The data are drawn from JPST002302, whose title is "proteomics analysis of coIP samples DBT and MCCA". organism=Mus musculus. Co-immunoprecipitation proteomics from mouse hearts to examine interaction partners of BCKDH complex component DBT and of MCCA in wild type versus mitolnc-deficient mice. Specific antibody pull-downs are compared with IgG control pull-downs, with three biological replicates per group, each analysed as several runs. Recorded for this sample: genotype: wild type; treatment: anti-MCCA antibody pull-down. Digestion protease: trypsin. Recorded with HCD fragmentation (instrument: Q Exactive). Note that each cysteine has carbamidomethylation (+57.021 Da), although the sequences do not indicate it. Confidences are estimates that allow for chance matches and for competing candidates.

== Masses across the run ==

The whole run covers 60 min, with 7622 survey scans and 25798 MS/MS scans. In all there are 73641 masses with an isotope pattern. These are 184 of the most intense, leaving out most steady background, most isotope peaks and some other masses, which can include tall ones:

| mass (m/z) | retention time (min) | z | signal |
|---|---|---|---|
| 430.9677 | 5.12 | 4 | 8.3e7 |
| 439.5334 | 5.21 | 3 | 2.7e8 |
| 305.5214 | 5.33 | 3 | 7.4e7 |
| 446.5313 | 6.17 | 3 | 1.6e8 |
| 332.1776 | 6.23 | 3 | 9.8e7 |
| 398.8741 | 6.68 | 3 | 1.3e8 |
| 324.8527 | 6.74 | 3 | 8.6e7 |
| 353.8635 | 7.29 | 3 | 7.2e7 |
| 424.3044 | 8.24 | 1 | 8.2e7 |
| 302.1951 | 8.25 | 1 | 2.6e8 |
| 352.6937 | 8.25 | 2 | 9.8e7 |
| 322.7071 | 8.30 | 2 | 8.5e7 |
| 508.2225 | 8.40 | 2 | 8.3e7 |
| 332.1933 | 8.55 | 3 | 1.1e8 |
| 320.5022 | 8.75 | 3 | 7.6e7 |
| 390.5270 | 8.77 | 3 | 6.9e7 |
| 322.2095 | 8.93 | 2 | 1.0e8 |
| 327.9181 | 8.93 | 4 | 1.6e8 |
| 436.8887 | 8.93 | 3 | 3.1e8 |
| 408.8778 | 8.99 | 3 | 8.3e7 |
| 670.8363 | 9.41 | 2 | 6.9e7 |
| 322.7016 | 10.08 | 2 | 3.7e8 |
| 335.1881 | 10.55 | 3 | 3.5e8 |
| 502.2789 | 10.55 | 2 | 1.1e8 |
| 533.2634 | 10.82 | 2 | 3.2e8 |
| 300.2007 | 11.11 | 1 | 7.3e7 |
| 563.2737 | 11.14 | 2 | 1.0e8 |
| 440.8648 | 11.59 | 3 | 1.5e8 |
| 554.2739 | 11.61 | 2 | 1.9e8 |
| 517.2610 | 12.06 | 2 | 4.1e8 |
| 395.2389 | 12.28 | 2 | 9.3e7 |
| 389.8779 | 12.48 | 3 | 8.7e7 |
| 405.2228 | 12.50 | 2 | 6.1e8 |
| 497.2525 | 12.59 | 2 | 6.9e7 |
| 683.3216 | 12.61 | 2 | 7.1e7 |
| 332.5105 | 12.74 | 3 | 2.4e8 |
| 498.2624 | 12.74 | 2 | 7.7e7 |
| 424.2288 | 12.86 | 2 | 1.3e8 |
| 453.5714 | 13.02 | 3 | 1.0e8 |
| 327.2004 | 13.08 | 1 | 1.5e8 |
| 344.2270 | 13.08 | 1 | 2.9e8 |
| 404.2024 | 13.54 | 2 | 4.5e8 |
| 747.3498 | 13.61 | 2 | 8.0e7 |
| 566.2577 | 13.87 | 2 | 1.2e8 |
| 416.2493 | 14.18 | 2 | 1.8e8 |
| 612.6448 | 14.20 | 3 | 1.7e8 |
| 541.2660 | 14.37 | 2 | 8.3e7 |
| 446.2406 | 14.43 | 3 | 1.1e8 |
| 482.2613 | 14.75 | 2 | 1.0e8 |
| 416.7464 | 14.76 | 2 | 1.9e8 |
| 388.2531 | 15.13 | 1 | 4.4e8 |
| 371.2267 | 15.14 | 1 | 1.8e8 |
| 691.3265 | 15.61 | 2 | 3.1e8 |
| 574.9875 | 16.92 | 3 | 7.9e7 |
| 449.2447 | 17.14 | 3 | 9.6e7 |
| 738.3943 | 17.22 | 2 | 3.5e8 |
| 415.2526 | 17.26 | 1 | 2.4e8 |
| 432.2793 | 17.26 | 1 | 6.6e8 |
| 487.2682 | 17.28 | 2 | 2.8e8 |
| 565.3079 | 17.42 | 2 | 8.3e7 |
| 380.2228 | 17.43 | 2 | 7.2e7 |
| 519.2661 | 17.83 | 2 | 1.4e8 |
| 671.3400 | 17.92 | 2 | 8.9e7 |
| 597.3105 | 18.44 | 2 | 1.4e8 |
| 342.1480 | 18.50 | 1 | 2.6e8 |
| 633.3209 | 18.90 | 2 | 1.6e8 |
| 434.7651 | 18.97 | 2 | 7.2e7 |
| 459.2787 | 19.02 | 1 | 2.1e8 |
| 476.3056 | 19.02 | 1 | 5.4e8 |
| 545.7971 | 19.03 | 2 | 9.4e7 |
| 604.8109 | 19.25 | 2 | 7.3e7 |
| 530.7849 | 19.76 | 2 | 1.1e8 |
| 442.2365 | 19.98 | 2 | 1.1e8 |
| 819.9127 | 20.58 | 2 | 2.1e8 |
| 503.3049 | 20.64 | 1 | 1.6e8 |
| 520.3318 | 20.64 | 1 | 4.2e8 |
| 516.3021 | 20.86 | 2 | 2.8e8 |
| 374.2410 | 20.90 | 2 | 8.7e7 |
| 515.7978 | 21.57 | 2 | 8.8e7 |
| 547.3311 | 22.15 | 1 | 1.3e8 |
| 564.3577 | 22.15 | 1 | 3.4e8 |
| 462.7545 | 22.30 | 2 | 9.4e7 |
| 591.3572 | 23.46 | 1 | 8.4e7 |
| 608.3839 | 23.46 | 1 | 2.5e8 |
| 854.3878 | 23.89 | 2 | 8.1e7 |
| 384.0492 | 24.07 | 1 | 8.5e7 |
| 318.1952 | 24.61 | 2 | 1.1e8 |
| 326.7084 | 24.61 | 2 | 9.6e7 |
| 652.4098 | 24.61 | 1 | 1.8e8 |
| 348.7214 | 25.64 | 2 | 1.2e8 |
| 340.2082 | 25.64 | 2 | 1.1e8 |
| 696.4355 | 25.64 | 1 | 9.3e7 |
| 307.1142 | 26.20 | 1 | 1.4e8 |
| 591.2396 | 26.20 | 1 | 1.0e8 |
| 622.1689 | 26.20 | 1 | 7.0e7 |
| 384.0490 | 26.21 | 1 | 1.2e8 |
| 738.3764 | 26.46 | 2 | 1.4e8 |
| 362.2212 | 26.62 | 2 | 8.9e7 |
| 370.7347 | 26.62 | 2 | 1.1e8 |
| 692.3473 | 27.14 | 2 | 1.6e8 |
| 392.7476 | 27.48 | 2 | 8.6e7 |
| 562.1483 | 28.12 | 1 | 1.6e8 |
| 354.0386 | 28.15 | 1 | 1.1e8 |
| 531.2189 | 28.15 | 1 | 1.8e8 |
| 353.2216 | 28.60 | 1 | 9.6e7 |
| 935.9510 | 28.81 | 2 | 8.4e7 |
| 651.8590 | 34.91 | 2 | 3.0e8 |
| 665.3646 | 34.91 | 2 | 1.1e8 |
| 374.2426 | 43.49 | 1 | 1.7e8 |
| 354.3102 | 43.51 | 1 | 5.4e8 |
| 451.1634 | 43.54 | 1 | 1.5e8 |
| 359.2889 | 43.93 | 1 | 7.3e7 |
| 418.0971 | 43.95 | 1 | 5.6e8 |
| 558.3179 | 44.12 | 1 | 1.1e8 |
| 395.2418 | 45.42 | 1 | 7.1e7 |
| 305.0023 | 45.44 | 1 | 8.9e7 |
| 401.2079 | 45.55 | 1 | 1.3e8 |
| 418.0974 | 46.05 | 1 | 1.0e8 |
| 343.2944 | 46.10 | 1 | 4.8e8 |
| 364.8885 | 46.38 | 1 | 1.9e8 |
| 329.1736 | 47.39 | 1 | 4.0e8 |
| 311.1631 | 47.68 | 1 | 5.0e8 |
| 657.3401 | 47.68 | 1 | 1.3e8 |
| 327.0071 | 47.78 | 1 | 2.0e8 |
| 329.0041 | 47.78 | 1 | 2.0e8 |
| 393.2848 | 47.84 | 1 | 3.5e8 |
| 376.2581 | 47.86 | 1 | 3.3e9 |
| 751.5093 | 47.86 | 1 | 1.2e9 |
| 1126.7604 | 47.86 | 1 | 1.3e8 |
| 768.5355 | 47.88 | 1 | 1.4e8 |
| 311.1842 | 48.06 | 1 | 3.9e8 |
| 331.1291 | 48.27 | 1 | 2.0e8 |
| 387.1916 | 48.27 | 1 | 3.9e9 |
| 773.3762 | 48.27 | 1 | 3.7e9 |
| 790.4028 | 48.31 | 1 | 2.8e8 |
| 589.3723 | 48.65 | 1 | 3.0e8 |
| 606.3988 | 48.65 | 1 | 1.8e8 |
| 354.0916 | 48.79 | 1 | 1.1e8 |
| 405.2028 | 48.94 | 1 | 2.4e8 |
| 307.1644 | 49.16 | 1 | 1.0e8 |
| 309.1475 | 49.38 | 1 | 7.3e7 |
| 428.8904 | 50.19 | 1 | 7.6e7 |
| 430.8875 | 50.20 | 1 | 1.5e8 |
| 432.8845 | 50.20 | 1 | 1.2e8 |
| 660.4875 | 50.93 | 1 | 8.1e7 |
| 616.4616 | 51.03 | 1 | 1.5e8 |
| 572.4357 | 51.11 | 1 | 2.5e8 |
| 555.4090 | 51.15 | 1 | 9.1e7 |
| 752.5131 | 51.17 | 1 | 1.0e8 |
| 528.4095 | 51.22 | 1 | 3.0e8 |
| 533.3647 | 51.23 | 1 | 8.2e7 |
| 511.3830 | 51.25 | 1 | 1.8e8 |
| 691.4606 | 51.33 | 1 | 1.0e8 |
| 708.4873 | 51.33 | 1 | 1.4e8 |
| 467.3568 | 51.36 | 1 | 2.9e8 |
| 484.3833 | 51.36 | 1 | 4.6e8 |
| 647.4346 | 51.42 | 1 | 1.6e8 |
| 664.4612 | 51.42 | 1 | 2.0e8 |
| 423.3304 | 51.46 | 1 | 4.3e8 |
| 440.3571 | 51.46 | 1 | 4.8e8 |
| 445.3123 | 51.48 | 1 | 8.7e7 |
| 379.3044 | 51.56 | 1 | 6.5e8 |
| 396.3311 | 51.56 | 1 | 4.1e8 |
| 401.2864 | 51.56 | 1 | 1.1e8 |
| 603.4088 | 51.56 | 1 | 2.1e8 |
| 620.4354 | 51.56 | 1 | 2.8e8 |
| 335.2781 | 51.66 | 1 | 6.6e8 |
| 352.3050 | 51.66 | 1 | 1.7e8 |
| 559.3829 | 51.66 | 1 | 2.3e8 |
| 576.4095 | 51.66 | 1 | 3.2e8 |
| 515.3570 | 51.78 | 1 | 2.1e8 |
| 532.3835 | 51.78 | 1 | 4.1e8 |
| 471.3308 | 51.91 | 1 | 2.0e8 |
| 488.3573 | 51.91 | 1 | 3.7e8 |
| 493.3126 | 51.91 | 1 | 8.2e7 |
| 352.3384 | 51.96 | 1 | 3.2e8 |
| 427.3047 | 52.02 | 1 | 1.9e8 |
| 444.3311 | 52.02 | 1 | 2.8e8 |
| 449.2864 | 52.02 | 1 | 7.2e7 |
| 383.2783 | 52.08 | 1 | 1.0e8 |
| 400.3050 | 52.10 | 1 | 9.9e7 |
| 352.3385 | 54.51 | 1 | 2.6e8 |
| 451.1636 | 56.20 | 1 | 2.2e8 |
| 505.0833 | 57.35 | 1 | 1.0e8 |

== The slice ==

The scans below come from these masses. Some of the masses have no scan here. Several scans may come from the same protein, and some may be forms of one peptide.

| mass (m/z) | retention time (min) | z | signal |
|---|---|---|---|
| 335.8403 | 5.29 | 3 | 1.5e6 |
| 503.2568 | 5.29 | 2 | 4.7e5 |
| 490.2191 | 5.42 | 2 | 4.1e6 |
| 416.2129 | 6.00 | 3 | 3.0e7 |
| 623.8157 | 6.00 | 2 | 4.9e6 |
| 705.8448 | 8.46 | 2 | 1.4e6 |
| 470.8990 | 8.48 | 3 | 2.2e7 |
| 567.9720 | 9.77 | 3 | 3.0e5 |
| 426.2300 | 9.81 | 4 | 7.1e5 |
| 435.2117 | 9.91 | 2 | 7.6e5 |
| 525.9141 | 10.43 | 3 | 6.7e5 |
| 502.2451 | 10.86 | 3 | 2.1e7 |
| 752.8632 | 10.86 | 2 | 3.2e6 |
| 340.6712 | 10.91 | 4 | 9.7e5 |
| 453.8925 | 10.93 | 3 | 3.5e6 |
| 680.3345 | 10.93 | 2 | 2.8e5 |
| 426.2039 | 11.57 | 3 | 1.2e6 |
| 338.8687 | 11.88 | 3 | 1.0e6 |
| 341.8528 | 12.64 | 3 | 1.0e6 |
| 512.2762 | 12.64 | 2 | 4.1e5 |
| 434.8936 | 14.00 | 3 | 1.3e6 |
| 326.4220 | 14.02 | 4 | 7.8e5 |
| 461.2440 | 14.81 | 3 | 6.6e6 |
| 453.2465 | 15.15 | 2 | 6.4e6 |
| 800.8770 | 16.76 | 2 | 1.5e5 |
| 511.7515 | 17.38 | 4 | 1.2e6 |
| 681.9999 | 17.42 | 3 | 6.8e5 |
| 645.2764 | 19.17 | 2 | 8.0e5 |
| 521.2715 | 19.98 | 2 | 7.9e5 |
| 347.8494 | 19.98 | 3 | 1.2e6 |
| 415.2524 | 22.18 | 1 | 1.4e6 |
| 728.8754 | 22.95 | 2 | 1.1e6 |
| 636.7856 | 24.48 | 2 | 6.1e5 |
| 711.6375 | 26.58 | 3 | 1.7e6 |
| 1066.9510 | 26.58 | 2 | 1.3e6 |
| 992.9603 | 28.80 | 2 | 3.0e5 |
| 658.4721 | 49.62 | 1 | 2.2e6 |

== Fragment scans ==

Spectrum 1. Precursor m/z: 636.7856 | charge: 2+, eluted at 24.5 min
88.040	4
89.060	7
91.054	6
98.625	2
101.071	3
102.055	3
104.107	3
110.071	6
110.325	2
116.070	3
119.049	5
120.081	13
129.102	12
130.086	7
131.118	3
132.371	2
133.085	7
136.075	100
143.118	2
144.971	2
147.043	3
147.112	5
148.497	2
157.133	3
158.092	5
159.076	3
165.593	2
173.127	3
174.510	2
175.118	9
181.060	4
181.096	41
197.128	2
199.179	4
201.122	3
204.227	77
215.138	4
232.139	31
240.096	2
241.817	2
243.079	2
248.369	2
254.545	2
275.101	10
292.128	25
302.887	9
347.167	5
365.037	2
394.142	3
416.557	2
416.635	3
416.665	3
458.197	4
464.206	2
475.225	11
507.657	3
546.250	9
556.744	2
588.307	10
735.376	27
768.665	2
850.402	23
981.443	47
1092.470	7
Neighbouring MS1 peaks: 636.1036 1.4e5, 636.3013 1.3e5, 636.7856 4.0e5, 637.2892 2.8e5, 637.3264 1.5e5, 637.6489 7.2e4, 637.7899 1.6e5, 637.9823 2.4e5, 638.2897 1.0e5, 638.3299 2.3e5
Fragment ions:
mz,ion
88.040,immonium D
101.071,immonium Q
120.081,immonium F
136.075,immonium Y
158.092,y1-NH3
175.118,y1
232.139,y2
275.101,b2-NH3
292.128,b2
347.167,y3
394.142,internal MDF
458.197,y4-NH3
475.225,y4
546.250,y9-H2O++
588.307,y5
735.376,y6
850.402,y7
981.443,y8
1092.470,y9-NH3
Candidate sequences:
  YQMDFLQDGR (0.99)
From: Titin (Ttn, A2ASS6)

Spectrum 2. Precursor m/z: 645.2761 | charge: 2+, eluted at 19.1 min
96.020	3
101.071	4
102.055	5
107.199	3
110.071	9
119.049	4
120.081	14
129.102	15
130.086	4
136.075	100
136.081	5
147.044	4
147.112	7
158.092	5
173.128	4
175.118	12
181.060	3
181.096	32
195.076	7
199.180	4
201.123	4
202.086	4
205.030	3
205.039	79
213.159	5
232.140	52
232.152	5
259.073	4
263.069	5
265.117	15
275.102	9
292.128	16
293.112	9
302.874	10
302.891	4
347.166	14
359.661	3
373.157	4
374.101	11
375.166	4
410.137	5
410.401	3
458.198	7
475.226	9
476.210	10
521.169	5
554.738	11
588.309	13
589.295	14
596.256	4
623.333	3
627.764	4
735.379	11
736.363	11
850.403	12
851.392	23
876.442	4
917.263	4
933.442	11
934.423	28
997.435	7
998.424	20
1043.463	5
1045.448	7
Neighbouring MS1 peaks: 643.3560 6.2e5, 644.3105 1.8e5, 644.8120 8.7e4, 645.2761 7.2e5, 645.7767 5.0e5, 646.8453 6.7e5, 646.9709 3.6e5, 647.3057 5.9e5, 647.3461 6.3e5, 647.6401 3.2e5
Against scan 1, this peptide measures about 16.98 Da heavier. Shared peaks include that scan's b2, y1, y2 and y3. Moved by the same mass: that scan's y8 to 998.424.
Fragment ions:
mz,ion
101.071,immonium Q
120.081,immonium F
136.075,immonium Y
158.092,y1-NH3
175.118,y1
232.140,y2
263.069,internal M(ox)D
275.102,b2-NH3
292.128,b2
347.166,y3
375.166,b3-CH4SO
410.137,internal M(ox)DF
458.198,y4-H2O
476.210,y4
554.738,y9-H2O++
589.295,y5
736.363,y6
851.392,y7
934.423,y8-CH4SO
998.424,y8
Candidate sequences:
  YQM(ox)DFLQ(deam)DGR (0.85)
From: Titin (Ttn, A2ASS6)

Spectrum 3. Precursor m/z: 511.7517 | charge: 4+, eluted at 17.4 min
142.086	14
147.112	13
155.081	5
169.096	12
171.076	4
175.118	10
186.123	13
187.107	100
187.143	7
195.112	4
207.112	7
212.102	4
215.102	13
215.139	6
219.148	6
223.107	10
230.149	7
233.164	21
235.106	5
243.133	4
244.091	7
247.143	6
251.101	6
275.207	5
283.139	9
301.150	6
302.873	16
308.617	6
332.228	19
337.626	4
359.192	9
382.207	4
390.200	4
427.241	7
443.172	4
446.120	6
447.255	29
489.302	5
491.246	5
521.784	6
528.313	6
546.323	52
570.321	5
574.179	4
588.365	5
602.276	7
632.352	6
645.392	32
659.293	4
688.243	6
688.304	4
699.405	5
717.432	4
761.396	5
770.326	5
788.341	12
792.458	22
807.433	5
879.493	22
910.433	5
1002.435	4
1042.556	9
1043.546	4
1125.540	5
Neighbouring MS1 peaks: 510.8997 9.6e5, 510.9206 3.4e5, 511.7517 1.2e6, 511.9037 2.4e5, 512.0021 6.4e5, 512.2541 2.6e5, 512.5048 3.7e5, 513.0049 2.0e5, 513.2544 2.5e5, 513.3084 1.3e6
Fragment ions:
mz,ion
147.112,y1
186.123,internal GK
187.107,a2
207.112,internal SF-CO
215.102,b2
219.148,internal FV-CO
223.107,internal YS-CO
230.149,internal TK
235.106,internal SF
244.091,internal DQ
247.143,internal FV
251.101,internal YS
275.207,y2
301.150,internal DGK
332.228,y3
359.192,internal TKE
447.255,y4
521.784,y9++
528.313,y5-H2O
546.323,y5
645.392,y6
792.458,y7
879.493,y8
1002.435,b9
1042.556,y9
Candidate sequences:
  DVTKEDQGEYSFVVDGKK (0.99)
From: Titin (Ttn, A2ASS6)

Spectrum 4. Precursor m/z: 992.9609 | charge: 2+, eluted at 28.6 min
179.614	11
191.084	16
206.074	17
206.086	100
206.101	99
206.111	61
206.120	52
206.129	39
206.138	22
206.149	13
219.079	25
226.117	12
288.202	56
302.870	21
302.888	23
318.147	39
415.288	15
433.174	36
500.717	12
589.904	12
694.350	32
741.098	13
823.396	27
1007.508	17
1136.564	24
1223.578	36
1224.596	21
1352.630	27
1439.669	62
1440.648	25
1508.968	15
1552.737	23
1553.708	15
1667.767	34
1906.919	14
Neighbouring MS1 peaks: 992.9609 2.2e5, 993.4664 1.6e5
Fragment ions:
mz,ion
191.084,a2
219.079,b2
288.202,y2
318.147,b3
433.174,b4
694.350,y6
823.396,y7
1007.508,y9
1136.564,y10
1223.578,y11
1352.630,y12
1439.669,y13
1552.737,y14
1667.767,y15
Candidate sequences:
  M(ox)AVDISESEAIESGFDIR (0.99)
From: Titin (Ttn, A2ASS6)

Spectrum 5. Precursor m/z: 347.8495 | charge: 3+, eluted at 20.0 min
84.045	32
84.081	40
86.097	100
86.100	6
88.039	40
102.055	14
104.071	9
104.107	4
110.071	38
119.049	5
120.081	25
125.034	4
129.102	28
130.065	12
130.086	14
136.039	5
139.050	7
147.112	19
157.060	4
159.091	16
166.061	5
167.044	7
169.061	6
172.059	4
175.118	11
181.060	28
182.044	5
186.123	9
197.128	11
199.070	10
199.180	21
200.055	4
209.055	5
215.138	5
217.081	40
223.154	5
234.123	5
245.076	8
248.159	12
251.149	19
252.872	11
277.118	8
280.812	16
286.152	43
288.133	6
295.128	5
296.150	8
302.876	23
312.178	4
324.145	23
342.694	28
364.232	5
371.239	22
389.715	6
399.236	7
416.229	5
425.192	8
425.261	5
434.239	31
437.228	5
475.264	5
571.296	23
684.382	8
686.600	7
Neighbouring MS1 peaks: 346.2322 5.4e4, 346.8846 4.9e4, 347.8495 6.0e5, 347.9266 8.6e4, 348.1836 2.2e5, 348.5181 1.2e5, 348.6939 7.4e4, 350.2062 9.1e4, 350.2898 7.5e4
Fragment ions:
mz,ion
84.045,immonium E-H2O
84.081,immonium K-NH3
86.097,immonium L/I
88.039,a1
102.055,immonium E
110.071,immonium H
129.102,y1-H2O
130.086,y1-NH3
147.112,y1
159.091,immonium W
217.081,a2
223.154,internal LH-CO
245.076,b2
248.159,y2
251.149,internal LH
286.152,y4++
288.133,internal WT
296.150,internal HW-CO
324.145,internal HW
342.694,y5++
364.232,internal LLH
399.236,y6++
416.229,y3-H2O
425.192,internal HWT
434.239,y3
437.228,internal LHW
571.296,y4
684.382,y5
Candidate sequences:
  DELLHWTK (0.99)
From: Titin (Ttn, A2ASS6)

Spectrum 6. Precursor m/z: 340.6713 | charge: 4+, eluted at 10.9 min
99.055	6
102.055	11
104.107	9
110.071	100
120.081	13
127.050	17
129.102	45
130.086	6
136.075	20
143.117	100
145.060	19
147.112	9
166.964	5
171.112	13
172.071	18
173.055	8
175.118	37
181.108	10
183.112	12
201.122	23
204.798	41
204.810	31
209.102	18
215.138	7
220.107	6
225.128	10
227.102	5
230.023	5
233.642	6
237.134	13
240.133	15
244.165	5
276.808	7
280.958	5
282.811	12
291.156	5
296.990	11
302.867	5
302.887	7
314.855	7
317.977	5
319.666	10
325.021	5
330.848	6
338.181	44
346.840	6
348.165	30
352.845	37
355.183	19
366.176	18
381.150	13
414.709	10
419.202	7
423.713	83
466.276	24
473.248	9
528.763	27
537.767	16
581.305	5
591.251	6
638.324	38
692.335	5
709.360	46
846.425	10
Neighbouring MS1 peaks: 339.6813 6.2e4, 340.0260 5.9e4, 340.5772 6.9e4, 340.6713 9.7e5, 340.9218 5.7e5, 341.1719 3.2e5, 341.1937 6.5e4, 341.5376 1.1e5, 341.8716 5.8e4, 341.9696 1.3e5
Fragment ions:
mz,ion
102.055,immonium E
110.071,immonium H
136.075,immonium Y
143.117,internal GI-CO
145.060,a2
171.112,internal GI
173.055,b2
175.118,y1
181.108,internal HA-CO
209.102,internal HA
225.128,y3-NH3++
233.642,y3++
237.134,internal VH
282.811,y7+++
291.156,y4++
319.666,y5++
338.181,y2
348.165,internal EVH-H2O
355.183,y6++
366.176,internal EVH
381.150,internal HAGD
414.709,y7-H2O++
423.713,y7++
466.276,y3
473.248,y8++
528.763,y9-H2O++
537.767,y9++
581.305,y4
638.324,y5
692.335,y6-NH3
709.360,y6
846.425,y7
Candidate sequences:
  DGIEVHAGDKYR (0.99)
From: Titin (Ttn, A2ASS6)

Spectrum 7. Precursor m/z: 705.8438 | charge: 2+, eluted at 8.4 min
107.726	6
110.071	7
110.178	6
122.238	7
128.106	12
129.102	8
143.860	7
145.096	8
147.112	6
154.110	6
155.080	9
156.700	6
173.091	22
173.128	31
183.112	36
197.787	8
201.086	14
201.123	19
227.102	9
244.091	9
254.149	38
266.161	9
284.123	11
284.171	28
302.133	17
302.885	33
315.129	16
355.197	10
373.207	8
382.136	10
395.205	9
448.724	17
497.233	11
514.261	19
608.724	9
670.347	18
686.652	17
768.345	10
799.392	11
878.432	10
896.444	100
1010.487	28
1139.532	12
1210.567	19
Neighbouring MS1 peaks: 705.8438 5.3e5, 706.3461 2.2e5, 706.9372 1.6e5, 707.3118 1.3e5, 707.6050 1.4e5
Fragment ions:
mz,ion
110.071,immonium H
129.102,y1-H2O
145.096,internal TA-CO
147.112,y1
155.080,internal TA-H2O
173.091,internal TA
173.128,a2
183.112,b2-H2O
201.086,internal AE
201.123,b2
227.102,internal PE
244.091,internal EN
254.149,b3-H2O
266.161,y2-H2O
284.123,internal PEG
284.171,y2
302.133,internal TAE
315.129,internal AEN
395.205,y3-H2O
448.724,y8++
497.233,b5-H2O
514.261,y4
670.347,y6
799.392,y7
878.432,y8-H2O
896.444,y8
1010.487,y9
1139.532,y10
1210.567,y11
Candidate sequences:
  VTAENPEGVTEHK (0.99)
From: Titin (Ttn, A2ASS6)

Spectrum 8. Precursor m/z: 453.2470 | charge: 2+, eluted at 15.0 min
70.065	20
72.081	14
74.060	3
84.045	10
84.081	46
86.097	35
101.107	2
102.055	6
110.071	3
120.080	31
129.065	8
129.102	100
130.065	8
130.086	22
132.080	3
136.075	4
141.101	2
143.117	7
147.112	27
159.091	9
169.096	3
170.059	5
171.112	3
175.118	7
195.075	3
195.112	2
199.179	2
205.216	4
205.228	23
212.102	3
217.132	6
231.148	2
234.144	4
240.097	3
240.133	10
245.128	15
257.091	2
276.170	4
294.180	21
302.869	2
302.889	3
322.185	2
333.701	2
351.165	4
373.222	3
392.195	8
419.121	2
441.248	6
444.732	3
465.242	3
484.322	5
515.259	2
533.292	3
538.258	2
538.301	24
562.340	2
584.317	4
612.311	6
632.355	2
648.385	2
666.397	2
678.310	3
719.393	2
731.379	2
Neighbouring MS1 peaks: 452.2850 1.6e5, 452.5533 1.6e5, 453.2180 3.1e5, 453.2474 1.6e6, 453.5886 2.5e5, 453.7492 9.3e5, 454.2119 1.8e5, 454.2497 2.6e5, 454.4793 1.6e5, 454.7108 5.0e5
Fragment ions:
mz,ion
70.065,immonium P
84.045,a1
84.081,immonium K-NH3
101.107,immonium K
120.080,immonium F
129.102,y1-H2O
130.086,y1-NH3
147.112,y1
212.102,a2
240.097,b2
276.170,y2-H2O
294.180,y2
333.701,y5++
351.165,b3-NH3
373.222,internal KPF
392.195,internal PFF
441.248,y3
444.732,precursor-NH3++
465.242,b4
538.301,y4
584.317,a5
612.311,b5
666.397,y5
Candidate sequences:
  (pyro)-QQKPFFK (0.99)
From: Titin (Ttn, A2ASS6)

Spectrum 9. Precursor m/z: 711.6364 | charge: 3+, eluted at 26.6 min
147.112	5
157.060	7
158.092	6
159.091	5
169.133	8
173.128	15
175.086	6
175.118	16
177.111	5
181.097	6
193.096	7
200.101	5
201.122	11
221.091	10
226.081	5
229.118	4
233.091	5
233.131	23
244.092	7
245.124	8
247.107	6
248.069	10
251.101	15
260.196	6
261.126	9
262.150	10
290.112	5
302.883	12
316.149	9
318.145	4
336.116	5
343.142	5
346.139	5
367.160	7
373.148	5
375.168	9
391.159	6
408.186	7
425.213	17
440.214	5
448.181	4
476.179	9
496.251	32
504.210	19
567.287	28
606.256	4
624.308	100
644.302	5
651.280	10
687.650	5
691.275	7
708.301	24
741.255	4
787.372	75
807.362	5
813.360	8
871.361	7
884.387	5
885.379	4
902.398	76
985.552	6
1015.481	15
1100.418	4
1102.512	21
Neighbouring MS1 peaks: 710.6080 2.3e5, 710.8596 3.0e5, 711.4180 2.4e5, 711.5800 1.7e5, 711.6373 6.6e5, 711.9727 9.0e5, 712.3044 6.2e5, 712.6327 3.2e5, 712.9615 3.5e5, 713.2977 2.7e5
Fragment ions:
mz,ion
158.092,y1-NH3
173.128,internal SL-CO
175.118,y1
193.096,internal GY-CO
200.101,internal GAA
201.122,internal SL
221.091,internal GY
226.081,internal NE-H2O
229.118,internal LD
233.091,internal YS-H2O
233.131,a2
244.092,internal NE
245.124,y2-NH3
248.069,internal CS
251.101,internal YS
261.126,b2
262.150,y2
316.149,internal SLD
336.116,internal DYG
373.148,internal NEF-H2O
375.168,b3
391.159,internal NEF
408.186,y3-NH3
425.213,y3
440.214,b4-CH4SO
448.181,internal NEFG
476.179,internal CSLD
496.251,y4
504.210,b4
567.287,y5
624.308,y6
644.302,b6-CH4SO
651.280,b5
691.275,b6-NH3
708.301,b6
787.372,y7
807.362,b7-CH4SO
871.361,b7
884.387,y8-H2O
885.379,y8-NH3
902.398,y8
1015.481,y9
1100.418,b9-H2O
1102.512,y10
Candidate sequences:
  M(ox)INEFGYCSLDYGAAYSR (0.99)
From: Titin (Ttn, A2ASS6)

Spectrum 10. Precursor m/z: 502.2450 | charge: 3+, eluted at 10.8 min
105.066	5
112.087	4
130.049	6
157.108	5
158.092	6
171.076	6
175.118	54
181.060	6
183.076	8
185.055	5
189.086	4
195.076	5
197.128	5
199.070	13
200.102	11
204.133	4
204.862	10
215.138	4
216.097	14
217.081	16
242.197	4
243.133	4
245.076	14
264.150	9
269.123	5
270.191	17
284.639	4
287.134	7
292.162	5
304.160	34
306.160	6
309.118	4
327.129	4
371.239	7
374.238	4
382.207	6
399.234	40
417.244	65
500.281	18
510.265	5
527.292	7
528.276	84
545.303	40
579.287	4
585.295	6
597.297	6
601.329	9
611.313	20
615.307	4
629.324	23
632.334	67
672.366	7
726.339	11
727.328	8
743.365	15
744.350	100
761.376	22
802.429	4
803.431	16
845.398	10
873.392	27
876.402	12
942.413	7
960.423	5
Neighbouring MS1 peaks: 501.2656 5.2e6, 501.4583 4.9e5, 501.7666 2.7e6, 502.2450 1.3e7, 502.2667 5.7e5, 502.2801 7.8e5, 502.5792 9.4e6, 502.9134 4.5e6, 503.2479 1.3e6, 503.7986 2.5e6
Fragment ions:
mz,ion
112.087,immonium R-NH3
157.108,y1-H2O
158.092,y1-NH3
175.118,y1
189.086,internal TD-CO
199.070,internal TD-H2O
215.138,internal LE-CO
216.097,internal SQ
217.081,internal TD
242.197,a2
243.133,internal LE
245.076,internal DE
264.150,y4-H2O++
270.191,b2
287.134,y2-NH3
304.160,y2
306.160,b5-H2O++
371.239,a3
382.207,b3-NH3
399.234,b3
417.244,y3
500.281,a4
510.265,b4-H2O
527.292,y4-H2O
528.276,b4
545.303,y4
601.329,a5
611.313,b5-H2O
615.307,y5-NH3
629.324,b5
632.334,y5
726.339,b6-H2O
727.328,b6-NH3
743.365,y6-H2O
744.350,b6
761.376,y6
845.398,a7
873.392,b7
876.402,y7
942.413,b8-H2O
960.423,b8
Candidate sequences:
  RLEETDESQLER (0.99)
From: Titin (Ttn, A2ASS6)

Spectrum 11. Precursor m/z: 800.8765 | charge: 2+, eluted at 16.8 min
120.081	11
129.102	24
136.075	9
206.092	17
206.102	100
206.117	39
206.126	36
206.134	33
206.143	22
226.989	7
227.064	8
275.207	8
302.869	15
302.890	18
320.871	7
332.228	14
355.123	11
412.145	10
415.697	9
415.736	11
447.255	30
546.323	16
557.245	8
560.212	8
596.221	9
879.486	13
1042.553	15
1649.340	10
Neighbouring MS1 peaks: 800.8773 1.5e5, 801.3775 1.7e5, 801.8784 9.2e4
Against scan 3, the neutral mass is about 443.24 Da lighter. Recurring here: scan 3's y2, y3, y4, y5, y8 and y9.
Fragment ions:
mz,ion
120.081,immonium F
129.102,y1-H2O
136.075,immonium Y
227.064,b2-H2O
275.207,y2
332.228,y3
355.123,b3-H2O
412.145,b4-H2O
447.255,y4
546.323,y5
879.486,y8
1042.553,y9
Candidate sequences:
  EDQGEYSFVVDGKK (0.90)
From: Titin (Ttn, A2ASS6)

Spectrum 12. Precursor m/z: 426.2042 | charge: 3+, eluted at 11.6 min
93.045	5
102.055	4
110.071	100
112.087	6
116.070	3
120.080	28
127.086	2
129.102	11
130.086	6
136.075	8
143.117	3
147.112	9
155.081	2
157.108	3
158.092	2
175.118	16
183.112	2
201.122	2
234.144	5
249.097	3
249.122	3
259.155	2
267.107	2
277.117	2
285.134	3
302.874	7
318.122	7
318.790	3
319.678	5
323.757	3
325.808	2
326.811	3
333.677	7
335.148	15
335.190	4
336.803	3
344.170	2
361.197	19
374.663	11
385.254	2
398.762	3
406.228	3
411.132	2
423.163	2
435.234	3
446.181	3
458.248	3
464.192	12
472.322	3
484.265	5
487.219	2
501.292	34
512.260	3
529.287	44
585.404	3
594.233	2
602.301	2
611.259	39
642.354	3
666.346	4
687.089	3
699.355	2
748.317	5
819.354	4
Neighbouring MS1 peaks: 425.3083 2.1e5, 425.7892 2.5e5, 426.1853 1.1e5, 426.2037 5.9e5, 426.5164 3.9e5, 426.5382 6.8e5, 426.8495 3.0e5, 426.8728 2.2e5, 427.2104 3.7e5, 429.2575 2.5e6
Fragment ions:
mz,ion
102.055,immonium E
110.071,immonium H
112.087,immonium R-NH3
120.080,immonium F
127.086,internal GP-CO
155.081,internal GP
157.108,y1-H2O
158.092,y1-NH3
175.118,y1
249.122,internal FE-CO
277.117,internal FE
285.134,internal HF
318.122,y2-NH3
333.677,b6++
335.148,y2
344.170,b3-NH3
361.197,b3
374.663,y5++
446.181,y3-H2O
458.248,b4
464.192,y3
487.219,y8++
501.292,a5
512.260,b5-NH3
529.287,b5
594.233,y4-NH3
611.259,y4
666.346,b6
748.317,y5
819.354,y6
Candidate sequences:
  RFGPAHFECR (0.99)
From: Titin (Ttn, A2ASS6)

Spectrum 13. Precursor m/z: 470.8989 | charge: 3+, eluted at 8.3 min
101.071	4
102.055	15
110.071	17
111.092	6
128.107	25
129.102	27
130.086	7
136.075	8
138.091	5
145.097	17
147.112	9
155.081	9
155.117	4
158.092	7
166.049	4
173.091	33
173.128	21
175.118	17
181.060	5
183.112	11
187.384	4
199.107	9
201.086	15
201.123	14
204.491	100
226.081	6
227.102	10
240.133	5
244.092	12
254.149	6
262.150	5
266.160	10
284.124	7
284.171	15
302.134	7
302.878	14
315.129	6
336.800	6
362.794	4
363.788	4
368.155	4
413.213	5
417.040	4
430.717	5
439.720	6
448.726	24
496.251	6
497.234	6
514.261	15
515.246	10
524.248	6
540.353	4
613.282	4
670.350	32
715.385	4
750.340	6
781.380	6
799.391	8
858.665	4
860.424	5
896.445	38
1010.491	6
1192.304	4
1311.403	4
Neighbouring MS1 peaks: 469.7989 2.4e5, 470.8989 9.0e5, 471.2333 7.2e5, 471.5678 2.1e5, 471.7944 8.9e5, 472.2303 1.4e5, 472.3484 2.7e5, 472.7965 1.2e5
The same neutral mass as scan 7, in a different charge state and at about the same time. The peaks in common include scan 7's y1, y2, y4, y6, y7, y8, y8++ and y9.
Fragment ions:
mz,ion
102.055,immonium E
110.071,immonium H
129.102,y1-H2O
130.086,y1-NH3
147.112,y1
173.128,a2
183.112,b2-H2O
201.123,b2
254.149,b3-H2O
266.160,y2-H2O
284.124,internal PEG
284.171,y2
302.134,internal TAE
315.129,internal AEN
368.155,internal TEH
413.213,y3
439.720,y8-H2O++
448.726,y8++
496.251,y4-H2O
497.234,b5-H2O
514.261,y4
515.246,b5
613.282,internal PEGVTE
670.350,y6
781.380,y7-H2O
799.391,y7
896.445,y8
1010.491,y9
Candidate sequences:
  VTAENPEGVTEHK (0.99)
From: Titin (Ttn, A2ASS6)

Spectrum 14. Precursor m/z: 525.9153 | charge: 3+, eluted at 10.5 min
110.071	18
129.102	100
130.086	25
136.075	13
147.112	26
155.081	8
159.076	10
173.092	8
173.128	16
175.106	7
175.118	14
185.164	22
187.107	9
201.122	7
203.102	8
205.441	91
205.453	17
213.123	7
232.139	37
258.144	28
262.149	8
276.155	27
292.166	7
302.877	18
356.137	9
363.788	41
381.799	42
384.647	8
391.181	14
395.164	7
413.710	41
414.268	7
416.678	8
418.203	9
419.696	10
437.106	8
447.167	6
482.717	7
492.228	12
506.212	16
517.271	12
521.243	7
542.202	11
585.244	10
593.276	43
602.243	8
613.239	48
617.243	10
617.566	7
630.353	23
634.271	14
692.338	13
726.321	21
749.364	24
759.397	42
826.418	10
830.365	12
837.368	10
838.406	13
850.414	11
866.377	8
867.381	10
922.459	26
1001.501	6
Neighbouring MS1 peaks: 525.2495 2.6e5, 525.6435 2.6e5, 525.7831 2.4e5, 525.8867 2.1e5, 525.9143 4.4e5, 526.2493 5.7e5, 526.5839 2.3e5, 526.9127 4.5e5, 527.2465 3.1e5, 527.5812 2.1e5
Fragment ions:
mz,ion
110.071,immonium H
129.102,y1-H2O
130.086,y1-NH3
147.112,y1
155.081,b2-CH4SO
258.144,y2-H2O
276.155,y2
356.137,b3
391.181,y3
395.164,internal AHEG
492.228,y4
542.202,b5
585.244,a6
593.276,y5
613.239,b6
692.338,y6
726.321,b7
749.364,y7
850.414,y8
866.377,b9-H2O
Candidate sequences:
  M(ox)AHEGALTGVTTDQ(deam)K (0.95)
From: Titin (Ttn, A2ASS6)

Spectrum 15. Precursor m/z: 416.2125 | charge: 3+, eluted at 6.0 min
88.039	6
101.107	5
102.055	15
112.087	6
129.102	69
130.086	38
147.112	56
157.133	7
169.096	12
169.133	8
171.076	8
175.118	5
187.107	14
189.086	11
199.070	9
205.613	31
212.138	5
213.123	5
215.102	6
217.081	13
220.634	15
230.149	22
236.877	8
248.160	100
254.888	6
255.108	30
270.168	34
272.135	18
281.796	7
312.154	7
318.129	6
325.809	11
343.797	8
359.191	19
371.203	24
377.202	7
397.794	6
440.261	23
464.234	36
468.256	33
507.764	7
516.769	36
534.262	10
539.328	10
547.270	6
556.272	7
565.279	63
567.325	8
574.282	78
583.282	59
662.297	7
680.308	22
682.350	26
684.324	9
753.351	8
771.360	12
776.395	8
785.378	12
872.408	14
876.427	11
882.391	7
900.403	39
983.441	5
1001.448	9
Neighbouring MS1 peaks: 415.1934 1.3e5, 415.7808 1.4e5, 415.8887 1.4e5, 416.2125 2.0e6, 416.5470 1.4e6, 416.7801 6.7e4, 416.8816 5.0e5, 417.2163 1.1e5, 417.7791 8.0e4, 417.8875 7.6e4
Fragment ions:
mz,ion
88.039,immonium D
101.107,immonium K
102.055,immonium E
112.087,immonium R-NH3
129.102,y1-H2O
130.086,y1-NH3
147.112,y1
171.076,internal TS-H2O
187.107,a2
189.086,internal TS
199.070,internal DT-H2O
215.102,b2
217.081,internal DT
230.149,y2-H2O
248.160,y2
272.135,internal DR
312.154,internal PVD
318.129,internal TSE
359.191,y3-H2O
371.203,b3
377.202,y3
440.261,a4
464.234,y4
468.256,b4
507.764,y9-H2O++
516.769,y9++
539.328,a5
547.270,y5-H2O
565.279,y5
567.325,b5
574.282,y10++
662.297,y6-H2O
680.308,y6
682.350,b6
876.427,y8
Candidate sequences:
  VDRPVDTSETK (0.99)
From: Titin (Ttn, A2ASS6)

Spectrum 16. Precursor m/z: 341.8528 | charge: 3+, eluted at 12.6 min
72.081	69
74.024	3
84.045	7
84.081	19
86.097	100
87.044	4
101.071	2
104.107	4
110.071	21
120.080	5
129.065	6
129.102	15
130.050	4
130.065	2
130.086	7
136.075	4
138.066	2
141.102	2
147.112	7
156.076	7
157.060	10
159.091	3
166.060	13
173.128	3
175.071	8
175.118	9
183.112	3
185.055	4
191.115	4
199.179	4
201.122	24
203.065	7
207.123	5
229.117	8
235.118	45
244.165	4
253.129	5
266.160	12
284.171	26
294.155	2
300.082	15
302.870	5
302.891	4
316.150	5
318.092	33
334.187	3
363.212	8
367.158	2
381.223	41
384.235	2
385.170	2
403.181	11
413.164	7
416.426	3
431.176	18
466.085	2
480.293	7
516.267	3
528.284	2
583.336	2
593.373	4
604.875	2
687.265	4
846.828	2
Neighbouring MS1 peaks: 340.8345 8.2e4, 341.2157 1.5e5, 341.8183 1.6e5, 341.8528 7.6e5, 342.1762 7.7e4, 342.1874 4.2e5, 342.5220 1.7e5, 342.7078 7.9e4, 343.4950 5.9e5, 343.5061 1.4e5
Fragment ions:
mz,ion
72.081,immonium V
84.081,immonium K-NH3
86.097,immonium L/I
110.071,immonium H
129.102,y1-H2O
130.086,y1-NH3
147.112,y1
175.071,a2
185.055,b2-H2O
191.115,y3++
201.122,internal DI-CO
203.065,b2
207.123,internal PH-CO
229.117,internal DI
235.118,internal PH
266.160,y2-H2O
284.171,y2
300.082,b3-H2O
316.150,internal SDI
318.092,b3
334.187,internal VPH
363.212,y3-H2O
381.223,y3
403.181,a4
413.164,b4-H2O
431.176,b4
480.293,y4
593.373,y5
Candidate sequences:
  N(deam)SDIIVPHK (0.99)
From: Titin (Ttn, A2ASS6)

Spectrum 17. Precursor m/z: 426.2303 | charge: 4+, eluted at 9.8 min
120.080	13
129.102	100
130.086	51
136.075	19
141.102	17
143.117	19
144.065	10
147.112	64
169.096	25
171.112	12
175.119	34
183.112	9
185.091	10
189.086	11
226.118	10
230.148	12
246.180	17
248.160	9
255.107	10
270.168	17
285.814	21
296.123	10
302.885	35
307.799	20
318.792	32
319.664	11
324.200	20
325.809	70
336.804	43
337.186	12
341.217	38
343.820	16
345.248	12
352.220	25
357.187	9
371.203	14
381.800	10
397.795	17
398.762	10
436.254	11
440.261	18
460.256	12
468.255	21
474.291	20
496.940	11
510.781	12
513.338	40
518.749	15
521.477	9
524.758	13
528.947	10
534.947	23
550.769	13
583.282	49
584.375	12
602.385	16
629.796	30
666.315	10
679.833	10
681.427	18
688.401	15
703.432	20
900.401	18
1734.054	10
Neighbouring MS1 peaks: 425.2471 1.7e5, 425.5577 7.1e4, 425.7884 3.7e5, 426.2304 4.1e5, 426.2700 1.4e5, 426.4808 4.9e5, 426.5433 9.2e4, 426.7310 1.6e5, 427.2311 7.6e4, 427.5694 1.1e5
Relative to scan 15, the neutral mass is about 455.28 Da heavier. Recurring here: that scan's b3, b4 and y1. Shifted by that mass: that scan's y2 to 703.432 (y6 here).
Fragment ions:
mz,ion
129.102,y1-H2O
130.086,y1-NH3
147.112,y1
226.118,b4-NH3++
246.180,y2
345.248,y3
352.220,y6++
371.203,b3
440.261,a4
460.256,y8++
468.255,b4
474.291,y4
510.781,y9++
534.947,y14+++
584.375,y5-H2O
602.385,y5
703.432,y6
Candidate sequences:
  VDRPVDTSETKEVVK (0.99)
From: Titin (Ttn, A2ASS6)

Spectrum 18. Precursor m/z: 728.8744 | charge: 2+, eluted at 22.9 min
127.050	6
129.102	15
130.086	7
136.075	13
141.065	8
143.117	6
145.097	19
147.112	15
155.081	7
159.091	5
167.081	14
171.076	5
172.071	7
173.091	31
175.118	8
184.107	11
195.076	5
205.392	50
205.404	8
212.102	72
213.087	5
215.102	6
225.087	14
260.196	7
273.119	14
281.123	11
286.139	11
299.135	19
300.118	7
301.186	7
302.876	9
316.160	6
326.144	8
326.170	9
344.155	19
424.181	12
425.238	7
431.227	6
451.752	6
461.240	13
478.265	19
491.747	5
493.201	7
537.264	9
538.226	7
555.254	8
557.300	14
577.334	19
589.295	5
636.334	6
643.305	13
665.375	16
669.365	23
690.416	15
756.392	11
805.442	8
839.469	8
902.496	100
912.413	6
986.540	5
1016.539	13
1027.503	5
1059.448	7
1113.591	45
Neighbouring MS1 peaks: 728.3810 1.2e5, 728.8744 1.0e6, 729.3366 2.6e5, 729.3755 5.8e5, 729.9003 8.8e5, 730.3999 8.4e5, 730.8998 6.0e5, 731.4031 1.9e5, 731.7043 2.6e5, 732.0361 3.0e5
Fragment ions:
mz,ion
129.102,y1-H2O
130.086,y1-NH3
145.097,a2
147.112,y1
155.081,b2-H2O
159.091,immonium W
172.071,internal GN
173.091,b2
212.102,b3-H2O
213.087,internal PD
260.196,y2
273.119,internal TGN
316.160,a4
326.144,b4-H2O
326.170,internal PDI
344.155,b4
424.181,b5-NH3
425.238,internal PDIV
431.227,internal IVW(diox)
451.752,y7++
461.240,y3-NH3
478.265,y3
537.264,internal PNPDI
538.226,b6-NH3
555.254,b6
557.300,y9++
577.334,y4
636.334,internal PNPDIV
643.305,internal PDIVW(diox)
690.416,y5
756.392,internal PDIVW(diox)L
805.442,y6
902.496,y7
1016.539,y8
1113.591,y9
Candidate sequences:
  ATGNPNPDIVW(diox)LK (0.90)
From: Titin (Ttn, A2ASS6)

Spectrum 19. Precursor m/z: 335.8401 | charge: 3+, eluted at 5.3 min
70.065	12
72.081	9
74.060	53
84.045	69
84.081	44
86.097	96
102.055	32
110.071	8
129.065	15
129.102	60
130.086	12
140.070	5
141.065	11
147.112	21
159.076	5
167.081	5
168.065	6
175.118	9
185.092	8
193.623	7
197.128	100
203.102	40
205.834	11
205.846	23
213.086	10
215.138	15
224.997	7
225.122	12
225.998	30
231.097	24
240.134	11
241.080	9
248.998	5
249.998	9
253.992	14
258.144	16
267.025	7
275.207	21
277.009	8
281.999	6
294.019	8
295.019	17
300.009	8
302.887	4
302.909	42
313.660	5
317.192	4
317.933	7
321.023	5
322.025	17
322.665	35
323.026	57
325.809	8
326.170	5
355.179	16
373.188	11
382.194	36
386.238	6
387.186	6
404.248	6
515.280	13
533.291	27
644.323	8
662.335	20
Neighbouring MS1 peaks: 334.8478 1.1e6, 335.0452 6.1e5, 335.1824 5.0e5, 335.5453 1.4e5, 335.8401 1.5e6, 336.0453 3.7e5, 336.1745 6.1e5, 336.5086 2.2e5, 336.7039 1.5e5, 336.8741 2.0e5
Fragment ions:
mz,ion
74.060,y1++
84.045,immonium E-H2O
84.081,immonium K-NH3
86.097,immonium L/I
102.055,a1
129.102,y1-H2O
130.086,y1-NH3
147.112,y1
193.623,y3-H2O++
215.138,a2
225.122,b2-H2O
258.144,y4-H2O++
275.207,y2
322.665,y5-H2O++
326.170,b3-H2O
373.188,y6-H2O++
382.194,y6++
386.238,y3-H2O
387.186,internal EEK
404.248,y3
515.280,y4-H2O
533.291,y4
644.323,y5-H2O
662.335,y5
Candidate sequences:
  ELTEEEKK (0.99)
From: Titin (Ttn, A2ASS6)

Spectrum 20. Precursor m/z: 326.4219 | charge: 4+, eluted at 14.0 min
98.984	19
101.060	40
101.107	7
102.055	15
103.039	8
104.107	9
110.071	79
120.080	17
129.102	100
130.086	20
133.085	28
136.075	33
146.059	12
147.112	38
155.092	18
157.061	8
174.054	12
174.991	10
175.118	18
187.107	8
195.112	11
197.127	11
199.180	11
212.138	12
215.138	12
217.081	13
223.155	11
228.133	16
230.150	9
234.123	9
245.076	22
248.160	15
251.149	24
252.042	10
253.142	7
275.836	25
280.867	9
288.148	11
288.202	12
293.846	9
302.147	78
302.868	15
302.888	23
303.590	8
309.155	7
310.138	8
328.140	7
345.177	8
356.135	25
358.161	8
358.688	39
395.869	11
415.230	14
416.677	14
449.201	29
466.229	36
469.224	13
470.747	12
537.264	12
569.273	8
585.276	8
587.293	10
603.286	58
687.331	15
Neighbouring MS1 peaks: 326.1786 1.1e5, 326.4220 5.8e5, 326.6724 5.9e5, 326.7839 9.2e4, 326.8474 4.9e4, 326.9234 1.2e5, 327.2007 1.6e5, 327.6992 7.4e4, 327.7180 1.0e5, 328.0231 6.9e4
Fragment ions:
mz,ion
101.107,immonium K
102.055,immonium E
110.071,immonium H
129.102,y1-H2O
130.086,y1-NH3
147.112,y1
212.138,b2-H2O
230.150,b2
248.160,y2
302.147,y4++
345.177,b3
358.161,internal DEL
358.688,y5++
415.230,y6++
449.201,y3-NH3
466.229,y3
470.747,y7-H2O++
537.264,y8++
585.276,y4-H2O
603.286,y4
Candidate sequences:
  TKDELLHW(diox)TK (0.90)
From: Titin (Ttn, A2ASS6)

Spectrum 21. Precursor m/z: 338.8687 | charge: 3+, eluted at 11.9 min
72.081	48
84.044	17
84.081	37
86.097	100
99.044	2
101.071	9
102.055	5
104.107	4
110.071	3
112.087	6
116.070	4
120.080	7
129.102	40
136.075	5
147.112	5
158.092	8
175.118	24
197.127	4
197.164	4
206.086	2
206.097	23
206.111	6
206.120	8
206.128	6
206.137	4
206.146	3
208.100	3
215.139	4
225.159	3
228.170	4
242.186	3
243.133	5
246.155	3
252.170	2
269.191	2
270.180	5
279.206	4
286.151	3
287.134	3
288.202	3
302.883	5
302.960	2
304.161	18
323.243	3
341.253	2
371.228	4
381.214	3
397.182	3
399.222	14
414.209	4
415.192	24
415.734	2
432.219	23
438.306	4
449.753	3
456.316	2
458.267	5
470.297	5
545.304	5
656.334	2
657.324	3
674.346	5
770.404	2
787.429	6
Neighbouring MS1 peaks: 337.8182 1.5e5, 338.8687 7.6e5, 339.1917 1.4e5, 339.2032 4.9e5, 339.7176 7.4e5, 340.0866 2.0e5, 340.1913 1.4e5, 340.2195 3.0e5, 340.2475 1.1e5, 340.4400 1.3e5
Fragment ions:
mz,ion
72.081,immonium V
84.044,immonium E-H2O
84.081,immonium K-NH3
86.097,immonium L/I
101.071,immonium Q
102.055,immonium E
112.087,immonium R-NH3
158.092,y1-NH3
175.118,y1
208.100,y3-NH3++
215.139,internal LE-CO
228.170,b2
242.186,internal KL
243.133,internal LE
286.151,y2-H2O
287.134,y2-NH3
304.161,y2
323.243,b3-H2O
341.253,b3
371.228,internal KLE
414.209,y3-H2O
415.192,y3-NH3
432.219,y3
449.753,y7-NH3++
458.267,y7++
470.297,b4
545.304,y4
656.334,y5-H2O
657.324,y5-NH3
674.346,y5
770.404,y6-NH3
787.429,y6
Candidate sequences:
  VKLEIQQ(deam)R (0.99)
From: Titin (Ttn, A2ASS6)

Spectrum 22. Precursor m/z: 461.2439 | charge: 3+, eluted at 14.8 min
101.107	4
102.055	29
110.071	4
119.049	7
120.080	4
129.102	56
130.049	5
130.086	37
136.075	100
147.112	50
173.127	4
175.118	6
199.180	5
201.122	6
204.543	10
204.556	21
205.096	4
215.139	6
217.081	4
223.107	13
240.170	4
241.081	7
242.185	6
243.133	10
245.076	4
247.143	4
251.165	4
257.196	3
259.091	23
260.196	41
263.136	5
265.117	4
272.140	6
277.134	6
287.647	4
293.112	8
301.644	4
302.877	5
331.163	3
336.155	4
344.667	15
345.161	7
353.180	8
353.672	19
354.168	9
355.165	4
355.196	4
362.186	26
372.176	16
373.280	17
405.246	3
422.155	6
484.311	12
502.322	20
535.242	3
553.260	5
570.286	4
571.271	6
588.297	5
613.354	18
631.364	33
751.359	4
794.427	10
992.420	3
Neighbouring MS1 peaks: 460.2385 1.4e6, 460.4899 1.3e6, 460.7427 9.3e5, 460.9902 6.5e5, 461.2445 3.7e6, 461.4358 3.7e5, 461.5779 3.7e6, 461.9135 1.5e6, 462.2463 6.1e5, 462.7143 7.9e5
Fragment ions:
mz,ion
101.107,a1
102.055,immonium E
129.102,b2++
130.086,y1-NH3
136.075,immonium Y
147.112,y1
215.139,internal EL-CO
217.081,internal ES
240.170,b2-NH3
241.081,internal EE-H2O
242.185,y2-H2O
243.133,internal EL
245.076,internal DE
257.196,b2
259.091,internal EE
260.196,y2
265.117,internal YE-CO
293.112,internal YE
355.196,b3-NH3
372.176,internal EEL
373.280,y3
422.155,internal YEE
484.311,y4-H2O
502.322,y4
535.242,internal YEEL
570.286,b5-H2O
571.271,b5-NH3
588.297,b5
613.354,y5-H2O
631.364,y5
751.359,b6
794.427,y6
992.420,b8-NH3
Candidate sequences:
  KKDESYEELLK (0.99)
From: Titin (Ttn, A2ASS6)

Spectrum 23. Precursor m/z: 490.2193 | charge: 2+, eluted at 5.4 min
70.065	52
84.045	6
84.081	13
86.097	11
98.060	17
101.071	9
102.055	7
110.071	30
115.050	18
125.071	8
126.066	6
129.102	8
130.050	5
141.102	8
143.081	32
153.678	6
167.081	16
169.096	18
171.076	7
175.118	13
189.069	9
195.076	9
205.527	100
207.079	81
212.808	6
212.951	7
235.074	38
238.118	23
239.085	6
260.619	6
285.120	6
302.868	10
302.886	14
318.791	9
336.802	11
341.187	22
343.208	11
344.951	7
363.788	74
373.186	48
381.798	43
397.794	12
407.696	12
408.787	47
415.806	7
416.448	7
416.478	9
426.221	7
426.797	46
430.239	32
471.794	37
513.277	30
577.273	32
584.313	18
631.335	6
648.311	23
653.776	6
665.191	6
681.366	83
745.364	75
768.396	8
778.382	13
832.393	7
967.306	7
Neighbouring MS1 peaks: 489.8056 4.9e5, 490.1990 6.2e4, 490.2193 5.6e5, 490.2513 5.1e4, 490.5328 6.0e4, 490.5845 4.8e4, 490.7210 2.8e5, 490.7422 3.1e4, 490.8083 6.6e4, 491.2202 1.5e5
Fragment ions:
mz,ion
70.065,immonium P
171.076,b2-CH4SO
175.118,y1
207.079,a2
235.074,b2
341.187,y7-CH4SO++
343.208,y3
373.186,y7++
407.696,y8-H2O++
430.239,y4
513.277,y5-CH4SO
577.273,y5
584.313,y6-CH4SO
648.311,y6
681.366,y7-CH4SO
745.364,y7
768.396,y8-CH4SO
832.393,y8
Candidate sequences:
  M(ox)SPAM(ox)SPAR (0.99)
From: Titin (Ttn, A2ASS6)

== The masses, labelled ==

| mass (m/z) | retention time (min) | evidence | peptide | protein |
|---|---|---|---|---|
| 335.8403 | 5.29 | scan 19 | ELTEEEKK | Ttn |
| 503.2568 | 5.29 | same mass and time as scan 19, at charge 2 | ELTEEEKK | Ttn |
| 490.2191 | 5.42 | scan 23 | M(ox)SPAM(ox)SPAR | Ttn |
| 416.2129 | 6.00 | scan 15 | VDRPVDTSETK | Ttn |
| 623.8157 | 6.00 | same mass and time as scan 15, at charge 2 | VDRPVDTSETK | Ttn |
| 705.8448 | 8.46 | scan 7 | VTAENPEGVTEHK | Ttn |
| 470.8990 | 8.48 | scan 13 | VTAENPEGVTEHK | Ttn |
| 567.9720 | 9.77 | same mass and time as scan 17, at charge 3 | VDRPVDTSETKEVVK | Ttn |
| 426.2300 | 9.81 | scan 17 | VDRPVDTSETKEVVK | Ttn |
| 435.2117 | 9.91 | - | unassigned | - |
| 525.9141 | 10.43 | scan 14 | M(ox)AHEGALTGVTTDQ(deam)K | Ttn |
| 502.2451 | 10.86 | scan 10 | RLEETDESQLER | Ttn |
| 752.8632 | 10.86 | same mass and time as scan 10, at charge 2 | RLEETDESQLER | Ttn |
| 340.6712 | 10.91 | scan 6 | DGIEVHAGDKYR | Ttn |
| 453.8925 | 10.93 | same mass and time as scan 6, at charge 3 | DGIEVHAGDKYR | Ttn |
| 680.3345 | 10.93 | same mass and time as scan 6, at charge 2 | DGIEVHAGDKYR | Ttn |
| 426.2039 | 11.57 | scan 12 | RFGPAHFECR | Ttn |
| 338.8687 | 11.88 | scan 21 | VKLEIQQ(deam)R | Ttn |
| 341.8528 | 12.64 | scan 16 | N(deam)SDIIVPHK | Ttn |
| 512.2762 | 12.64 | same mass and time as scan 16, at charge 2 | N(deam)SDIIVPHK | Ttn |
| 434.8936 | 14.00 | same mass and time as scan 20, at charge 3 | TKDELLHW(diox)TK | Ttn |
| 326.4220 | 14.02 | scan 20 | TKDELLHW(diox)TK | Ttn |
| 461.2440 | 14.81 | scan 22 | KKDESYEELLK | Ttn |
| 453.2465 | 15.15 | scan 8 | (pyro)-QQKPFFK | Ttn |
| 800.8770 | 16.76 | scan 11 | EDQGEYSFVVDGKK | Ttn |
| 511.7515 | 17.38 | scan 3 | DVTKEDQGEYSFVVDGKK | Ttn |
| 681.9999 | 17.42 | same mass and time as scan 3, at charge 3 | DVTKEDQGEYSFVVDGKK | Ttn |
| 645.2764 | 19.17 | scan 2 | YQM(ox)DFLQ(deam)DGR | Ttn |
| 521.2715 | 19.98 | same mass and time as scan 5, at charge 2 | DELLHWTK | Ttn |
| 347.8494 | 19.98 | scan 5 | DELLHWTK | Ttn |
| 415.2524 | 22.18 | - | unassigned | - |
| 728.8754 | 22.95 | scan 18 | ATGNPNPDIVW(diox)LK | Ttn |
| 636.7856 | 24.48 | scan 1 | YQMDFLQDGR | Ttn |
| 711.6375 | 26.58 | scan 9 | M(ox)INEFGYCSLDYGAAYSR | Ttn |
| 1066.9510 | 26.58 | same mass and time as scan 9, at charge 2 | M(ox)INEFGYCSLDYGAAYSR | Ttn |
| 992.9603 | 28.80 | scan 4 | M(ox)AVDISESEAIESGFDIR | Ttn |
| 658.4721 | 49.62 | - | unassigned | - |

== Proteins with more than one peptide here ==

- Scans 1, 2, 3, 4, 5, 6, 7, 8, 9, 10, 11, 12, 13, 14, 15, 16, 17, 18, 19, 20, 21, 22 and 23: 21 peptides of Titin (Ttn, A2ASS6). These scans cover residues 1281-1298, 1339-1348, 1419-1427, 1448-1459, 1585-1606, 1706-1712, 1722-1731, 1759-1776, 1828-1842, 1918-1938, 1970-1984, 2028-2038, 2040-2057, 2216-2227 and 2333-2350 of its 35213 residues.